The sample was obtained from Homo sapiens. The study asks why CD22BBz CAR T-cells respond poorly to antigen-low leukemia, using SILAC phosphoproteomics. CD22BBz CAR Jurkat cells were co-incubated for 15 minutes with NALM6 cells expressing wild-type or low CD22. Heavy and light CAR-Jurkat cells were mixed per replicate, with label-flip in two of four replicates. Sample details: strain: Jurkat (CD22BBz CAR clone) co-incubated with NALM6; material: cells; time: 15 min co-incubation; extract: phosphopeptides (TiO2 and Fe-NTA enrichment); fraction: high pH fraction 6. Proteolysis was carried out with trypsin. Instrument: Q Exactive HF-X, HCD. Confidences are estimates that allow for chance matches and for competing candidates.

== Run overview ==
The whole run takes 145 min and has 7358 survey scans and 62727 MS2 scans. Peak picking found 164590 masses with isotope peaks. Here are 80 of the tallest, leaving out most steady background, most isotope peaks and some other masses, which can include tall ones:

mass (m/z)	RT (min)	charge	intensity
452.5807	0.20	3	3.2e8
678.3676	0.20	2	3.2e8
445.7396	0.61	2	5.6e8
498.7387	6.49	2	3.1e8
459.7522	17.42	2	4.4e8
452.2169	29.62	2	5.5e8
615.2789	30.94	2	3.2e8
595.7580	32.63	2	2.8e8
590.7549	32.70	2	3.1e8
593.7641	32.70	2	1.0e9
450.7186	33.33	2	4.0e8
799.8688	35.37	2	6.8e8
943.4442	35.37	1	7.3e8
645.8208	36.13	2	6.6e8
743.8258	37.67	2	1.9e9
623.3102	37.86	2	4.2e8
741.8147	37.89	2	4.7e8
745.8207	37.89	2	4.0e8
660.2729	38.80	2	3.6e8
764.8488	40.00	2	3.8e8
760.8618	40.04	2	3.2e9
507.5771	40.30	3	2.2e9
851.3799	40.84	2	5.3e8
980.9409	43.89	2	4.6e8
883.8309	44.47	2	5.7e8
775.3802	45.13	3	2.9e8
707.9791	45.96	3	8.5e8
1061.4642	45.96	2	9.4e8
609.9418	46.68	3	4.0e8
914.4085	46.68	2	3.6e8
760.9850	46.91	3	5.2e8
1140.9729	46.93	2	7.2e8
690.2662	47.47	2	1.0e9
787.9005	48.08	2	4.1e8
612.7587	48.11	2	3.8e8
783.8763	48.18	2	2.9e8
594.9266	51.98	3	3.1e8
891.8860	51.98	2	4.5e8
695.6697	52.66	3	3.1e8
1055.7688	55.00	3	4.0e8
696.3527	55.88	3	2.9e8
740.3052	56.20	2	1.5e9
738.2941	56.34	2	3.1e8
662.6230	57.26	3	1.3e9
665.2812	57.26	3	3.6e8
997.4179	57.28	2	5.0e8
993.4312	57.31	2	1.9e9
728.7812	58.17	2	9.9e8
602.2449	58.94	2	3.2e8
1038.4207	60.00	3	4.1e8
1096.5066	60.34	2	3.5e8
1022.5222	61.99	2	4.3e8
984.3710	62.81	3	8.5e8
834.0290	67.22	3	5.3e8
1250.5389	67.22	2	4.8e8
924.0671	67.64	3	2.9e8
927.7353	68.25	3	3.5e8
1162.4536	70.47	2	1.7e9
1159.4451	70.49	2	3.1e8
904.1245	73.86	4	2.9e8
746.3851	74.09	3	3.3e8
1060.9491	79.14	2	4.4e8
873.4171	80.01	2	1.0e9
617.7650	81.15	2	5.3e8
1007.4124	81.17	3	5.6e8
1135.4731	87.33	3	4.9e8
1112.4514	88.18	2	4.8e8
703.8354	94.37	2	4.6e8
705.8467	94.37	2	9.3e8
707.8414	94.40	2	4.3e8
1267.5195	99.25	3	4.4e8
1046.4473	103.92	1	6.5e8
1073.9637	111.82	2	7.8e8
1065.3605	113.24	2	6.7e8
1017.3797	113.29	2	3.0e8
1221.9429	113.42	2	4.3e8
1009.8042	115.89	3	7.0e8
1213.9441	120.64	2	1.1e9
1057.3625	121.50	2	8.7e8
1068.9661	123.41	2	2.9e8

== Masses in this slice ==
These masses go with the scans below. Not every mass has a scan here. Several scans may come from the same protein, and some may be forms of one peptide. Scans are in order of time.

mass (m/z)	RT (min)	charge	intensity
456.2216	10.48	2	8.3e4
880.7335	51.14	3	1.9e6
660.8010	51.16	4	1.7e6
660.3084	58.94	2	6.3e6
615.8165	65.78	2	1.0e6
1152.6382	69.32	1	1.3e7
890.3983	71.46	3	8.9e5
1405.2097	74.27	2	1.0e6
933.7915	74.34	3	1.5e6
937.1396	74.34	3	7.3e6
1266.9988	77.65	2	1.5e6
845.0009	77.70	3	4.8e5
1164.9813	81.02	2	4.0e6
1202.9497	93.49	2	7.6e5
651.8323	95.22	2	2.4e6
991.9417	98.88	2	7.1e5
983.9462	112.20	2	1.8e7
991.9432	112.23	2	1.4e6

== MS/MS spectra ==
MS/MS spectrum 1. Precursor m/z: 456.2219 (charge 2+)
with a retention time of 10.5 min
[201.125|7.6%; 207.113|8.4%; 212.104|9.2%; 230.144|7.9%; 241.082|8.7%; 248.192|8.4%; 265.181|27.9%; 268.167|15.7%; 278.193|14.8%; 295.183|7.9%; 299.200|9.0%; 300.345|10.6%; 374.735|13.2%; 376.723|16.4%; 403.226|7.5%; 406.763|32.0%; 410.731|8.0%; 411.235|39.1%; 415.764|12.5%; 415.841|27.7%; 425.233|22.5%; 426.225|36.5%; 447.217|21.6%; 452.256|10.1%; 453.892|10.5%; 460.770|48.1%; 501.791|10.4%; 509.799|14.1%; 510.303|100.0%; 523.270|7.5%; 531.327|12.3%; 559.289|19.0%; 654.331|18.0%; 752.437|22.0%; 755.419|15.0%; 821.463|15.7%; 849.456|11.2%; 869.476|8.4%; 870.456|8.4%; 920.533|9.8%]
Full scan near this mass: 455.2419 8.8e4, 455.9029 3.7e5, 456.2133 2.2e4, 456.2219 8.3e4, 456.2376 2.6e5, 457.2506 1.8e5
Candidate: QEDIMNR[Label:13C(6)]
Probability correct: 50%
From: Nuclear pore complex protein Nup88 (NUP88, Q99567), if the peptide is right
Assigned peaks: 241.08 b2-17, 295.18 y2, 426.23 y3, 447.22 prec-18(2+), 654.33 y5

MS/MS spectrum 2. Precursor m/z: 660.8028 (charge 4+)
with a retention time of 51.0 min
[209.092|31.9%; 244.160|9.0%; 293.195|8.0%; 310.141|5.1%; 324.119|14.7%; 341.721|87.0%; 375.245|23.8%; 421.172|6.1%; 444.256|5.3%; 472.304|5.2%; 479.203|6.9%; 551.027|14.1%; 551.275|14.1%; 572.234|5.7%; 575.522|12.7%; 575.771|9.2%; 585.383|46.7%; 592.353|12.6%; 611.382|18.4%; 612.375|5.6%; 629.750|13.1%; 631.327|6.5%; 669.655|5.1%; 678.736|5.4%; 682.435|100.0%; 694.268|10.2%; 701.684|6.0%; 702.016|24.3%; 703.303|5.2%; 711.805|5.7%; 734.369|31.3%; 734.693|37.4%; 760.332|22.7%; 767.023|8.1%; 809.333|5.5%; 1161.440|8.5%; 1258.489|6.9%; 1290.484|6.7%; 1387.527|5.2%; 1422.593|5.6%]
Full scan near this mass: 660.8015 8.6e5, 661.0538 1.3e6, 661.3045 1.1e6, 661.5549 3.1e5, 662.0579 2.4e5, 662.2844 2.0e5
Candidate: EPDPPDDR[Label:13C(6)]DAS[Phospho]DGEDEK[Label:2H(4)]PPLPPR[Label:13C(6)]
Probability correct: 60%
From: Phosphatidylinositol 3,4,5-trisphosphate 5-phosphatase 2 (INPPL1, O15357), if the peptide is right
Assigned peaks: 209.09 b2-18, 293.20 y5(2+), 310.14 int. PDP, 324.12 b3-18, 341.72 y6(2+), 375.25 y3, 421.17 b4-18, 472.30 y8(2+), 575.52 y20(4+), 575.77 y20(4+) M+1, 585.38 y5, 682.44 y6, 767.02 y20(3+)

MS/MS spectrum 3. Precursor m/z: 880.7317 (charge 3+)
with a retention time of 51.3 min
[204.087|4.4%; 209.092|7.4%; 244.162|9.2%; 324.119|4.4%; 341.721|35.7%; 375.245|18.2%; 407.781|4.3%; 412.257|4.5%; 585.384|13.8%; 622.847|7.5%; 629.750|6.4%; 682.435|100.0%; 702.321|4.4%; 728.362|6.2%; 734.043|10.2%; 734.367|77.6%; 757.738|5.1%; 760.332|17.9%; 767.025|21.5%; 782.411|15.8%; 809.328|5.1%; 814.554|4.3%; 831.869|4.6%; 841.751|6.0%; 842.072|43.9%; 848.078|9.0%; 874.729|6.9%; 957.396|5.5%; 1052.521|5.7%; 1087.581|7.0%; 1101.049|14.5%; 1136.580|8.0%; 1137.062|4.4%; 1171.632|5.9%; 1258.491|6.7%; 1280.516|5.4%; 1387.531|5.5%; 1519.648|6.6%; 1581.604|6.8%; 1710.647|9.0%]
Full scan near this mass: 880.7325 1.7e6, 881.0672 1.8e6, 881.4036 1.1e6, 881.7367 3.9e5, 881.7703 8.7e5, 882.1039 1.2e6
Candidate: EPDPPDDR[Label:13C(6)]DAS[Phospho]DGEDEK[Label:2H(4)]PPLPPR[Label:13C(6)]
Probability correct: 90%
From: Phosphatidylinositol 3,4,5-trisphosphate 5-phosphatase 2 (INPPL1, O15357)
Assigned peaks: 209.09 b2-18, 324.12 b3-18, 341.72 y6(2+), 375.25 y3, 407.78 y7(2+), 585.38 y5, 622.85 y11(2+), 682.44 y6, 767.03 y20(3+), 814.55 y7, 848.08 prec-98(3+), 874.73 prec-18(3+), 1052.52 y19-98(2+), 1101.05 y20-98(2+)

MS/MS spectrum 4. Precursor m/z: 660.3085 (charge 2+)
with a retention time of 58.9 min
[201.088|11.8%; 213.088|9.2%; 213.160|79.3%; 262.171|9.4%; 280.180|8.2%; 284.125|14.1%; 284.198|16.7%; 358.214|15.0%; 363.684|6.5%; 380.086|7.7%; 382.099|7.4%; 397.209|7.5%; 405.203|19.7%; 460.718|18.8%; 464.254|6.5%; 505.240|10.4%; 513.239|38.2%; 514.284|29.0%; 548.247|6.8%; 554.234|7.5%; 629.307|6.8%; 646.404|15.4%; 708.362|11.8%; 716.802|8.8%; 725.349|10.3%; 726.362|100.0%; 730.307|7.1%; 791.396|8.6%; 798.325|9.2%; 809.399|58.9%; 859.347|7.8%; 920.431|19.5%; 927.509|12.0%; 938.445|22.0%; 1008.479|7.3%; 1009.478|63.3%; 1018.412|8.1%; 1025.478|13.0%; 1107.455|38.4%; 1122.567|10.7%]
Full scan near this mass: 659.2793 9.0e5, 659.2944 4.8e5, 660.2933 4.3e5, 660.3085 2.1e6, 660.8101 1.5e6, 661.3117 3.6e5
Candidate: VLAET[Phospho]PDSFEK[Label:2H(4)]
Probability correct: 99%
From: Nuclear pore complex protein Nup88 (NUP88, Q99567)
Assigned peaks: 201.09 int. AE, 213.09 int. PD, 213.16 b2, 262.17 y2-18, 280.18 y2, 284.20 b3, 363.68 y6(2+), 382.10 int. AET[Phospho], 405.20 y7-98(2+), 505.24 y9-98(2+), 514.28 y4, 554.23 y9(2+), 629.31 y5, 708.36 b7-98, 726.36 y6, 809.40 y7-98, 938.45 y8-98, 1009.48 y9-98, 1018.41 y8-18, 1107.46 y9, 1122.57 y10-98

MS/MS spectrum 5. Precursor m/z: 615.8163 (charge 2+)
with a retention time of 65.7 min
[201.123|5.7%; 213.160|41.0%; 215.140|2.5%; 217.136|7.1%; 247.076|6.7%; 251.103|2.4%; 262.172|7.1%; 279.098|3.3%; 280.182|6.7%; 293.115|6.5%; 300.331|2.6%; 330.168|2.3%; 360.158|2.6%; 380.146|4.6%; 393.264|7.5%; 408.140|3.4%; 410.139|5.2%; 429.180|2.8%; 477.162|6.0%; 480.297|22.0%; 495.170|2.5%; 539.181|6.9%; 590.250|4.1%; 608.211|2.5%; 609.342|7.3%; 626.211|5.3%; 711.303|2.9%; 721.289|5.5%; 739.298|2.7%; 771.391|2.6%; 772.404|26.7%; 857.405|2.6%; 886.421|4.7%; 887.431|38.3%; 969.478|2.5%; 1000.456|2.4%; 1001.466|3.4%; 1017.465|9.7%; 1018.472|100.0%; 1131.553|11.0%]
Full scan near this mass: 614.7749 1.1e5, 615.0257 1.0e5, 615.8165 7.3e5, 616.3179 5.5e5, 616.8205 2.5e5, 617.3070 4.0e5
Candidate: VIMDYESLEK[Label:2H(4)]
Probability correct: 99%
From: Purine nucleoside phosphorylase (PNP, P00491)
Assigned peaks: 201.12 int. SL, 213.16 b2, 247.08 int. MD, 251.10 int. DY-28, 262.17 y2-18, 279.10 int. DY, 280.18 y2, 293.12 int. YE, 330.17 int. ESL, 360.16 int. IMD, 380.15 int. YES, 393.26 y3, 408.14 int. DYE, 410.14 int. MDY, 480.30 y4, 495.17 int. DYES, 539.18 int. MDYE, 609.34 y5, 772.40 y6, 887.43 y7, 1000.46 y8-18, 1018.47 y8, 1131.55 y9

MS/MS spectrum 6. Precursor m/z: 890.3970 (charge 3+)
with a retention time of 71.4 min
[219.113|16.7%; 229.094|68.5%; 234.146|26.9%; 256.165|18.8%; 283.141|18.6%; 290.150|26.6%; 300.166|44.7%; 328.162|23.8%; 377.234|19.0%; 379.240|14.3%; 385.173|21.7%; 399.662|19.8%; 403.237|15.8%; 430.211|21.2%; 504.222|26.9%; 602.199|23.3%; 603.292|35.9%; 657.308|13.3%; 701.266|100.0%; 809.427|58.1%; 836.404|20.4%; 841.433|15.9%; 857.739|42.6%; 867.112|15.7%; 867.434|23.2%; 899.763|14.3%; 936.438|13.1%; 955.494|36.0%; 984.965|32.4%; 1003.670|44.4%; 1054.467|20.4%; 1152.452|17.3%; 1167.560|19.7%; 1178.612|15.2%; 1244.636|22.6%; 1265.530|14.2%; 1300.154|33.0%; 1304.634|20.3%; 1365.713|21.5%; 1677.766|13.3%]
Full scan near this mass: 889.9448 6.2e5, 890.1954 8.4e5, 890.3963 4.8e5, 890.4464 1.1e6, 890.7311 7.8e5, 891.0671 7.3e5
Candidate: RS[Phospho]YDVPPPPM[Oxidation]EPDHPFYSNISK
Probability correct: 90%
From: Phosphoglycerate mutase 1 (PGAM1, P18669) (or a close relative)
Assigned peaks: 234.15 y2, 399.66 b6(2+), 504.22 b4-98, 602.20 b4, 603.29 b5-98, 701.27 b5, 857.74 prec-98(3+), 936.44 y16(2+), 955.49 y8, 984.97 y17(2+), 1304.63 y11, 1677.77 y14

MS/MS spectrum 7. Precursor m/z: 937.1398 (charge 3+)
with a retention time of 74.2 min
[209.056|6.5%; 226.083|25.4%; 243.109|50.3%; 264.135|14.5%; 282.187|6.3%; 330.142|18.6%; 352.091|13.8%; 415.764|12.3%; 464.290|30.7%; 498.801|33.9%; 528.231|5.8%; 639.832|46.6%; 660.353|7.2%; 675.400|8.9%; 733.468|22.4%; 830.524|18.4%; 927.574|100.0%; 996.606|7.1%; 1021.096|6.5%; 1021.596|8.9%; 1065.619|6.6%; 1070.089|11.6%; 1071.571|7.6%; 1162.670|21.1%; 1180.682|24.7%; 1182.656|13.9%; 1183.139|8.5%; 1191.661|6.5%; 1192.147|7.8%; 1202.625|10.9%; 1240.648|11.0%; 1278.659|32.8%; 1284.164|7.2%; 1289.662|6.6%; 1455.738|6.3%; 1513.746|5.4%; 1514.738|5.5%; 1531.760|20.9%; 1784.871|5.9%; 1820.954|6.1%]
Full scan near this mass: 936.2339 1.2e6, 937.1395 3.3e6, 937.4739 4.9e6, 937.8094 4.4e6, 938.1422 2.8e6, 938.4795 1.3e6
Candidate: NQSPTEAEK[Label:2H(4)]PASSSLPSS[Phospho]PPPQLLTR[Label:13C(6)]
Probability correct: 90%
From: Nuclear pore complex protein Nup88 (NUP88, Q99567)
Assigned peaks: 226.08 b2-17, 243.11 b2, 282.19 y2, 330.14 b3, 352.09 int. PSS[Phospho], 415.76 y7(2+), 464.29 y8(2+), 498.80 y9-98(2+), 528.23 int. PTEAE, 639.83 y11(2+), 660.35 int. PTEAEK[Label:2H(4)], 733.47 y6, 830.52 y7, 927.57 y8, 1180.68 y11-98, 1191.66 y23-98(2+), 1240.65 y23(2+), 1278.66 y11, 1284.16 y24(2+), 1513.75 b15-18, 1514.74 b15-17, 1531.76 b15, 1784.87 b18-98

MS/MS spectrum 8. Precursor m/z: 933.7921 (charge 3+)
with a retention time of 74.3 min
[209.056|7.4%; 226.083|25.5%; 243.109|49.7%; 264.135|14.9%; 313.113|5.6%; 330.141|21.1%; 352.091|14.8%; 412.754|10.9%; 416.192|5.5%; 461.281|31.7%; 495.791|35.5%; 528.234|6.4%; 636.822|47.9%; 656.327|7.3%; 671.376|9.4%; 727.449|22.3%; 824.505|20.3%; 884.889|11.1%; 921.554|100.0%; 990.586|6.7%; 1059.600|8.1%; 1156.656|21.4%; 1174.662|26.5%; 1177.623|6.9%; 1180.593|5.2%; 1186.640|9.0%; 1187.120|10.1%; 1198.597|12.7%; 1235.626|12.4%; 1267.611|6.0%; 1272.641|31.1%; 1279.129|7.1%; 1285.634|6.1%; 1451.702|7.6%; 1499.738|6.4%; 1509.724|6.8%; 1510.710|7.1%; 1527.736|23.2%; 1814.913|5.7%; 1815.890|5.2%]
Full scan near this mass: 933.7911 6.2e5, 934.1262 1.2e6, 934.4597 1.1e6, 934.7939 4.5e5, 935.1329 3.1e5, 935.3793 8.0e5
Relative to scan 7, the neutral mass is about 10.04 Da lighter. The peaks in common include scan 7's b2 and b3. Shifted by that mass, divided by the ion's charge: scan 7's y23(2+) to 1235.63, y24(2+) to 1279.13.
Candidate: NQSPTEAEKPASSSLPSS[Phospho]PPPQLLTR
Probability correct: 85%
From: Nuclear pore complex protein Nup88 (NUP88, Q99567)
Assigned peaks: 226.08 b2-17, 243.11 b2, 313.11 b3-17, 330.14 b3, 352.09 int. PSS[Phospho], 412.75 y7(2+), 461.28 y8(2+), 495.79 y9-98(2+), 528.23 int. PTEAE, 636.82 y11(2+), 656.33 int. PTEAEK, 727.45 y6, 824.51 y7, 921.55 y8, 990.59 y9-98, 1174.66 y11-98, 1186.64 y23-98(2+), 1235.63 y23(2+), 1272.64 y11, 1279.13 y24(2+), 1499.74 a15, 1509.72 b15-18, 1510.71 b15-17, 1527.74 b15, 1814.91 y17

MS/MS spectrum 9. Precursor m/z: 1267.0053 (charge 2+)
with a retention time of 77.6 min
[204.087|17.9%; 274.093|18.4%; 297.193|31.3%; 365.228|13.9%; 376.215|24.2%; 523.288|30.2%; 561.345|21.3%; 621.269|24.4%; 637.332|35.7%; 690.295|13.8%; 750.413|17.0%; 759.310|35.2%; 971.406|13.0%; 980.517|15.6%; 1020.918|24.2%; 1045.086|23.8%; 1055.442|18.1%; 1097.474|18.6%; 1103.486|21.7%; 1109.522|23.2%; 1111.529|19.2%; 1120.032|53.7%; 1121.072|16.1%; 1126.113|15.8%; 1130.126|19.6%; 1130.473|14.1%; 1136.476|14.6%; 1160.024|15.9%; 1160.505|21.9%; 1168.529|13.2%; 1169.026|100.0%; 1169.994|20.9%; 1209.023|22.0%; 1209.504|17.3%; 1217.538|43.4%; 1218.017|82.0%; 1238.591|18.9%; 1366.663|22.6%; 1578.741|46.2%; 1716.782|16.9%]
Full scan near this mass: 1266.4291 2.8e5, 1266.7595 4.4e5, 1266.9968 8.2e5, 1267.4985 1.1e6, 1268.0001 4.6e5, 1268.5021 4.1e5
Candidate: KVS[Phospho]PES[Phospho]S[Phospho]PDQEETEINFTQK
Probability correct: 80%
From: E3 ubiquitin-protein ligase RNF168 (RNF168, Q8IYW5), if the peptide is right
Assigned peaks: 297.19 b3-98, 376.22 y3, 523.29 y4, 621.27 b5, 637.33 y5, 690.30 b6-98, 750.41 y6, 980.52 y8, 1020.92 y17-98(2+), 1218.02 prec-98(2+), 1238.59 y10, 1366.66 y11, 1578.74 y13

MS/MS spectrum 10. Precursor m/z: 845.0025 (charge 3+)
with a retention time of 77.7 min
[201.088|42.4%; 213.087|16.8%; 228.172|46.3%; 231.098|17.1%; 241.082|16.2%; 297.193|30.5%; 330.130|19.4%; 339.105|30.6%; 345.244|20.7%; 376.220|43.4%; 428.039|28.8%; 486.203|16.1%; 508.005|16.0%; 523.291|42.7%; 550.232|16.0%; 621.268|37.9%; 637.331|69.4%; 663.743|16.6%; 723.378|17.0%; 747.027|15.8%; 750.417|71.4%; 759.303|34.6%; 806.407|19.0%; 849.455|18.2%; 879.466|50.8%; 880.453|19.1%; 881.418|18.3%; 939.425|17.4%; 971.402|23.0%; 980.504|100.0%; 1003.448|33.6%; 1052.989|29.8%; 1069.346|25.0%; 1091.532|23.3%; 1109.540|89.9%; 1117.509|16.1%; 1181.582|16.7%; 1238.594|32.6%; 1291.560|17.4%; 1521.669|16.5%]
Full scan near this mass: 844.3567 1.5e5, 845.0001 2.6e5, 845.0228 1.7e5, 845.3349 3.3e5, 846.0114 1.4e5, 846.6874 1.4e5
Candidate: KVS[Phospho]PES[Phospho]S[Phospho]PDQEETEINFTQK
Probability correct: 95%
From: E3 ubiquitin-protein ligase RNF168 (RNF168, Q8IYW5)
Assigned peaks: 213.09 int. PD, 228.17 b2, 231.10 int. ET, 297.19 b3-98, 376.22 y3, 523.29 y4, 621.27 b5, 637.33 y5, 663.74 b11-98(2+), 750.42 y6, 879.47 y7, 980.50 y8, 1091.53 y9-18, 1109.54 y9, 1238.59 y10

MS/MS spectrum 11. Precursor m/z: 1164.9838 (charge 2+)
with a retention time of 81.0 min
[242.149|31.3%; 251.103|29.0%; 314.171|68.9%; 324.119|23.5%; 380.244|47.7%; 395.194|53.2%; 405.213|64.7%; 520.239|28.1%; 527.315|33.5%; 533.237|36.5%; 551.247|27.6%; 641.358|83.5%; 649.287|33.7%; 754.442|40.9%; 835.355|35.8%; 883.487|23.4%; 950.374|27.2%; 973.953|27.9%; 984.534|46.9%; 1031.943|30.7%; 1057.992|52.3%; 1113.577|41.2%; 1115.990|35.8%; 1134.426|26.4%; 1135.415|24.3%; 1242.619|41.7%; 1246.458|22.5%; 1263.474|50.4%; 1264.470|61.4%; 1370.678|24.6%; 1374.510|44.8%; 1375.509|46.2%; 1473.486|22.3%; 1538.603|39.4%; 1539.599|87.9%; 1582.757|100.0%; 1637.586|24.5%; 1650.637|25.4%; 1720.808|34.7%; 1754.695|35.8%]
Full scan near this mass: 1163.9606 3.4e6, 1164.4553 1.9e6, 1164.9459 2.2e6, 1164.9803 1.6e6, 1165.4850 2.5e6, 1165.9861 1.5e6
Candidate: VS[Phospho]PESS[Phospho]PDQEETEINFTQK[Label:2H(4)]
Probability correct: 80%
Close rivals: VS[Phospho]PES[Phospho]SPDQEETEINFTQK[Label:2H(4)] 15%
Too few site-determining ions to place the modification firmly.
From: E3 ubiquitin-protein ligase RNF168 (RNF168, Q8IYW5)
Assigned peaks, taking the likeliest candidate: 380.24 y3, 395.19 b4-98, 527.32 y4, 641.36 y5, 754.44 y6, 883.49 y7, 984.53 y8, 1031.94 y17(2+), 1113.58 y9, 1115.99 prec-98(2+), 1242.62 y10, 1370.68 y11, 1582.76 y13

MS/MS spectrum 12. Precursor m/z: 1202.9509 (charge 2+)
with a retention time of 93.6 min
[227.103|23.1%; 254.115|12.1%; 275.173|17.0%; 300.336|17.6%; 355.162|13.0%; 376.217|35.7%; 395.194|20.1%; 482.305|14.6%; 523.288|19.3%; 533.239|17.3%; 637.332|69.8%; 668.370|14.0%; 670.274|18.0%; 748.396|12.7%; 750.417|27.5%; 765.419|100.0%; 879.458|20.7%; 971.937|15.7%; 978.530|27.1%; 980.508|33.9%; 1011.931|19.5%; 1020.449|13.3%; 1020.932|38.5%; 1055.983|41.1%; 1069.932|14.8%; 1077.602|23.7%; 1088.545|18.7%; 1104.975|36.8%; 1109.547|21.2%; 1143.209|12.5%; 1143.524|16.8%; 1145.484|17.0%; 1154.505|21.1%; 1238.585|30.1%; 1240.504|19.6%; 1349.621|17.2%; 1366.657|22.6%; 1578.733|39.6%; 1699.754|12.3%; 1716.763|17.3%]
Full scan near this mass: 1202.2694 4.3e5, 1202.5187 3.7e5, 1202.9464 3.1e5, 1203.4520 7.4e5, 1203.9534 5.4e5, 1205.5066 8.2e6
Compared with scan 10, the neutral mass is about 128.10 Da lighter. Recurring here: that scan's y3, y4, y5, y6, y7, y8, y9 and y10.
Candidate: VS[Phospho]PES[Phospho]S[Phospho]PDQEETEINFTQK
Probability correct: 95%
From: E3 ubiquitin-protein ligase RNF168 (RNF168, Q8IYW5)
Assigned peaks: 227.10 int. PE, 275.17 y2, 376.22 y3, 395.19 b4-98, 523.29 y4, 637.33 y5, 750.42 y6, 879.46 y7, 980.51 y8, 1020.93 y17-98(2+), 1069.93 y17(2+), 1109.55 y9, 1238.59 y10, 1349.62 y11-17, 1366.66 y11, 1578.73 y13

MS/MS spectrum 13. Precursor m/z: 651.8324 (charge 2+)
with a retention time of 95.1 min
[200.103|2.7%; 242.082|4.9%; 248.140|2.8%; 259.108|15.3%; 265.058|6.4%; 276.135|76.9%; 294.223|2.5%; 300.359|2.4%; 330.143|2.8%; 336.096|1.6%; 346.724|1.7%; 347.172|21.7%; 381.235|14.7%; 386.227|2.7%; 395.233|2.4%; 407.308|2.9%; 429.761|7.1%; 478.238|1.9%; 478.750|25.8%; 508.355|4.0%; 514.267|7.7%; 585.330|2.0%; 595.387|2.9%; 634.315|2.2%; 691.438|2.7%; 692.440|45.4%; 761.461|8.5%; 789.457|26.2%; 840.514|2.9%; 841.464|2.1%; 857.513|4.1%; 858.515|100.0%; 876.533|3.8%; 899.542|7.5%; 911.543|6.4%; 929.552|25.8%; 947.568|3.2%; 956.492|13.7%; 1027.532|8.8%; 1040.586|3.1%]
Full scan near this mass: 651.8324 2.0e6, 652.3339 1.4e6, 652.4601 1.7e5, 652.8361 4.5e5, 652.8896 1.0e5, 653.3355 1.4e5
Candidate: FQAPS[Phospho]PSTLLR[Label:13C(6)]
Probability correct: 99%
From: Integrator complex subunit 5 (INTS5, Q6P9B9)
Assigned peaks: 200.10 int. QA, 248.14 a2, 259.11 b2-17, 265.06 int. PS[Phospho], 276.14 b2, 294.22 y2, 330.14 b3-17, 336.10 int. APS[Phospho], 346.72 y6(2+), 347.17 b3, 381.24 y7-98(2+), 407.31 y3, 429.76 y8-98(2+), 478.75 y8(2+), 508.36 y4, 514.27 y9(2+), 595.39 y5, 692.44 y6, 761.46 y7-98, 858.52 y8-98, 929.55 y9-98, 956.49 y8, 1027.53 y9

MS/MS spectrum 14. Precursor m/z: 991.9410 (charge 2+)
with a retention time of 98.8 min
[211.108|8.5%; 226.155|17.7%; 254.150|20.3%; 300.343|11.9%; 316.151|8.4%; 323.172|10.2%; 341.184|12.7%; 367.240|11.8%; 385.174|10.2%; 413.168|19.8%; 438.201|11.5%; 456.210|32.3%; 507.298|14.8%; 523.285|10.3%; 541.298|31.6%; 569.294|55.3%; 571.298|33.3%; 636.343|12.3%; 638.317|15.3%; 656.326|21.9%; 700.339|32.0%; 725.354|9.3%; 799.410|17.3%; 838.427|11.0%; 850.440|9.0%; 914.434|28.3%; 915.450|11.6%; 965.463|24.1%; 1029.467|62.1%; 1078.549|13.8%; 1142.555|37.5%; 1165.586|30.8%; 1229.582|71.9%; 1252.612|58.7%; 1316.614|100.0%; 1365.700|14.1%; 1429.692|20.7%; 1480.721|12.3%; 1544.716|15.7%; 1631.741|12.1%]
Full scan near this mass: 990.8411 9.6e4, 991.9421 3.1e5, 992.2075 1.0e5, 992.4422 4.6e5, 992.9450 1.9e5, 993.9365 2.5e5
Candidate: AS[Phospho]LSDLSSLDDVEGM[Oxidation]SVR[Label:13C(6)]
Probability correct: 90%
Close rivals: ASLS[Phospho]DLSSLDDVEGM[Oxidation]SVR[Label:13C(6)] 10%
Too few site-determining ions to place the modification firmly.
From: E3 ubiquitin-protein ligase RNF34 (RNF34, Q969K3)
Assigned peaks, taking the likeliest candidate: 254.15 b3-98, 316.15 int. LSD, 341.18 b4-98, 367.24 y3, 456.21 b5-98, 507.30 y5-64, 569.29 b6-98, 571.30 y5, 636.34 y6-64, 656.33 b7-98, 700.34 y6, 799.41 y7, 850.44 y8-64, 914.43 y8, 965.46 y9-64, 1029.47 y9, 1078.55 y10-64, 1142.56 y10, 1165.59 y11-64, 1229.58 y11, 1252.61 y12-64, 1316.61 y12, 1365.70 y13-64, 1429.69 y13, 1480.72 y14-64, 1544.72 y14, 1631.74 y15

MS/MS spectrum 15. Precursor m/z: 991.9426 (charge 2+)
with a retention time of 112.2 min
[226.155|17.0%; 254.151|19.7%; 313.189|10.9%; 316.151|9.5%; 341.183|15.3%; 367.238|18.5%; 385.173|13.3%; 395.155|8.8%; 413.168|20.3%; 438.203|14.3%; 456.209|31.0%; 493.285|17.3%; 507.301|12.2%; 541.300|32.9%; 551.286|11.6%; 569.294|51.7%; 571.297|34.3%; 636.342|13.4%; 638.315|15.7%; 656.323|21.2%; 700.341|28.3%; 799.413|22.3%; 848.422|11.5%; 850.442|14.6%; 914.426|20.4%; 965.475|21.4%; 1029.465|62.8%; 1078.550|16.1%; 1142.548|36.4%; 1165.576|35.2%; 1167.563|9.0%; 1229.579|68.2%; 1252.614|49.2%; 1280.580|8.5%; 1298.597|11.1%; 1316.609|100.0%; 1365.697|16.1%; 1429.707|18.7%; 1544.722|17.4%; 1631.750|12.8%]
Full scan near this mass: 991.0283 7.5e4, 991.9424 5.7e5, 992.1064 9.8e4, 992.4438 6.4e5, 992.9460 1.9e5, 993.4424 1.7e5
Same precursor as scan 14, but 13 min later. Shared peaks include scan 14's y8, y9, y10, y11, y12, y13, y14 and y15.
Candidate: AS[Phospho]LSDLSSLDDVEGM[Oxidation]SVR[Label:13C(6)]
Probability correct: 95%
From: E3 ubiquitin-protein ligase RNF34 (RNF34, Q969K3)
Assigned peaks: 254.15 b3-98, 316.15 int. LSD, 341.18 b4-98, 367.24 y3, 456.21 b5-98, 507.30 y5-64, 569.29 b6-98, 571.30 y5, 636.34 y6-64, 656.32 b7-98, 700.34 y6, 799.41 y7, 850.44 y8-64, 914.43 y8, 1029.47 y9, 1078.55 y10-64, 1142.55 y10, 1165.58 y11-64, 1229.58 y11, 1252.61 y12-64, 1298.60 y12-18, 1316.61 y12, 1365.70 y13-64, 1429.71 y13, 1544.72 y14, 1631.75 y15

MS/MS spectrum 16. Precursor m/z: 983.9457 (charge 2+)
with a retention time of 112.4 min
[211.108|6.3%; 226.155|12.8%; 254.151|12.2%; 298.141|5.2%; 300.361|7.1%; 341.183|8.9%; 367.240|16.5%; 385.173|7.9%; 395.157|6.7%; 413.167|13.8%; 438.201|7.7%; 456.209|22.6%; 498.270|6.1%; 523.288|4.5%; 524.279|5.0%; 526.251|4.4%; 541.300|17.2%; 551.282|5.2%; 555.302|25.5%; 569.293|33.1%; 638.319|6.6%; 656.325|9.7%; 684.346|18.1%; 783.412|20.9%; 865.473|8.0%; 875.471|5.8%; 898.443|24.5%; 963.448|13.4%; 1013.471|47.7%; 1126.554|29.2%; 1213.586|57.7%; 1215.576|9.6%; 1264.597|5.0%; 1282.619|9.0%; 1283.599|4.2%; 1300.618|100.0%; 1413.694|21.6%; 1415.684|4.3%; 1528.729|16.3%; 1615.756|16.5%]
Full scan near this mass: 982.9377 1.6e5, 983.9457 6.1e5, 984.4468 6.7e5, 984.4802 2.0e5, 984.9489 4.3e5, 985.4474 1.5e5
Against scan 14, this peptide measures about 15.99 Da lighter. Shared peaks include that scan's y3. Moved by the same mass: scan 14's y5 to 555.30, y6 to 684.35, y7 to 783.41, y8 to 898.44, y9 to 1013.47.
Candidate: AS[Phospho]LSDLSSLDDVEGMSVR[Label:13C(6)]
Probability correct: 95%
From: E3 ubiquitin-protein ligase RNF34 (RNF34, Q969K3)
Assigned peaks: 254.15 b3-98, 341.18 b4-98, 367.24 y3, 456.21 b5-98, 555.30 y5, 569.29 b6-98, 656.33 b7-98, 684.35 y6, 783.41 y7, 898.44 y8, 1013.47 y9, 1126.55 y10, 1213.59 y11, 1282.62 y12-18, 1283.60 y12-17, 1300.62 y12, 1413.69 y13, 1528.73 y14, 1615.76 y15

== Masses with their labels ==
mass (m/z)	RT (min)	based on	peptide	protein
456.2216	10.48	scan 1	QEDIMNR[Label:13C(6)] (uncertain)	NUP88, if the peptide is right
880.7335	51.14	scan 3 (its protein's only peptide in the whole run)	EPDPPDDR[Label:13C(6)]DAS[Phospho]DGEDEK[Label:2H(4)]PPLPPR[Label:13C(6)]	INPPL1 (rests on one peptide)
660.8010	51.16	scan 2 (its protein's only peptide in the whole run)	EPDPPDDR[Label:13C(6)]DAS[Phospho]DGEDEK[Label:2H(4)]PPLPPR[Label:13C(6)] (uncertain)	INPPL1, if the peptide is right (rests on one peptide)
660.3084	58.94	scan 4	VLAET[Phospho]PDSFEK[Label:2H(4)]	NUP88
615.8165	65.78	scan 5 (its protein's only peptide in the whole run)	VIMDYESLEK[Label:2H(4)]	PNP (rests on one peptide)
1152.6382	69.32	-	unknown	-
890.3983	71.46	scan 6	RS[Phospho]YDVPPPPM[Oxidation]EPDHPFYSNISK	PGAM1 (or a close relative)
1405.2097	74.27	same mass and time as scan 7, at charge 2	NQSPTEAEK[Label:2H(4)]PASSSLPSS[Phospho]PPPQLLTR[Label:13C(6)]	NUP88
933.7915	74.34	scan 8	NQSPTEAEKPASSSLPSS[Phospho]PPPQLLTR	NUP88
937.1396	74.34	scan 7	NQSPTEAEK[Label:2H(4)]PASSSLPSS[Phospho]PPPQLLTR[Label:13C(6)]	NUP88
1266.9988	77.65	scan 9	KVS[Phospho]PES[Phospho]S[Phospho]PDQEETEINFTQK (uncertain)	RNF168, if the peptide is right
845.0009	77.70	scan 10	KVS[Phospho]PES[Phospho]S[Phospho]PDQEETEINFTQK	RNF168
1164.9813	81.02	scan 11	VS[Phospho]PESS[Phospho]PDQEETEINFTQK[Label:2H(4)] (site uncertain)	RNF168
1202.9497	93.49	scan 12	VS[Phospho]PES[Phospho]S[Phospho]PDQEETEINFTQK	RNF168
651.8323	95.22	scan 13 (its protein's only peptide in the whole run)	FQAPS[Phospho]PSTLLR[Label:13C(6)]	INTS5 (rests on one peptide)
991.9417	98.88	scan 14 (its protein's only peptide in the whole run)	AS[Phospho]LSDLSSLDDVEGM[Oxidation]SVR[Label:13C(6)] (site uncertain)	RNF34 (rests on one peptide)
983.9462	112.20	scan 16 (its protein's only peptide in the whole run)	AS[Phospho]LSDLSSLDDVEGMSVR[Label:13C(6)]	RNF34 (rests on one peptide)
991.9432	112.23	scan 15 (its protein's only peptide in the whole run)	AS[Phospho]LSDLSSLDDVEGM[Oxidation]SVR[Label:13C(6)]	RNF34 (rests on one peptide)

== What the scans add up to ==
- Scans 4, 7 and 8: 2 peptides of Nuclear pore complex protein Nup88 (NUP88, Q99567). These scans cover residues 33-58 and 521-531 of its 741 residues. Scan 1 may belong here too.
- Scans 10, 11 and 12: 2 peptides of E3 ubiquitin-protein ligase RNF168 (RNF168, Q8IYW5). These scans cover residues 409-428 of its 571 residues. Scan 9 may belong here too.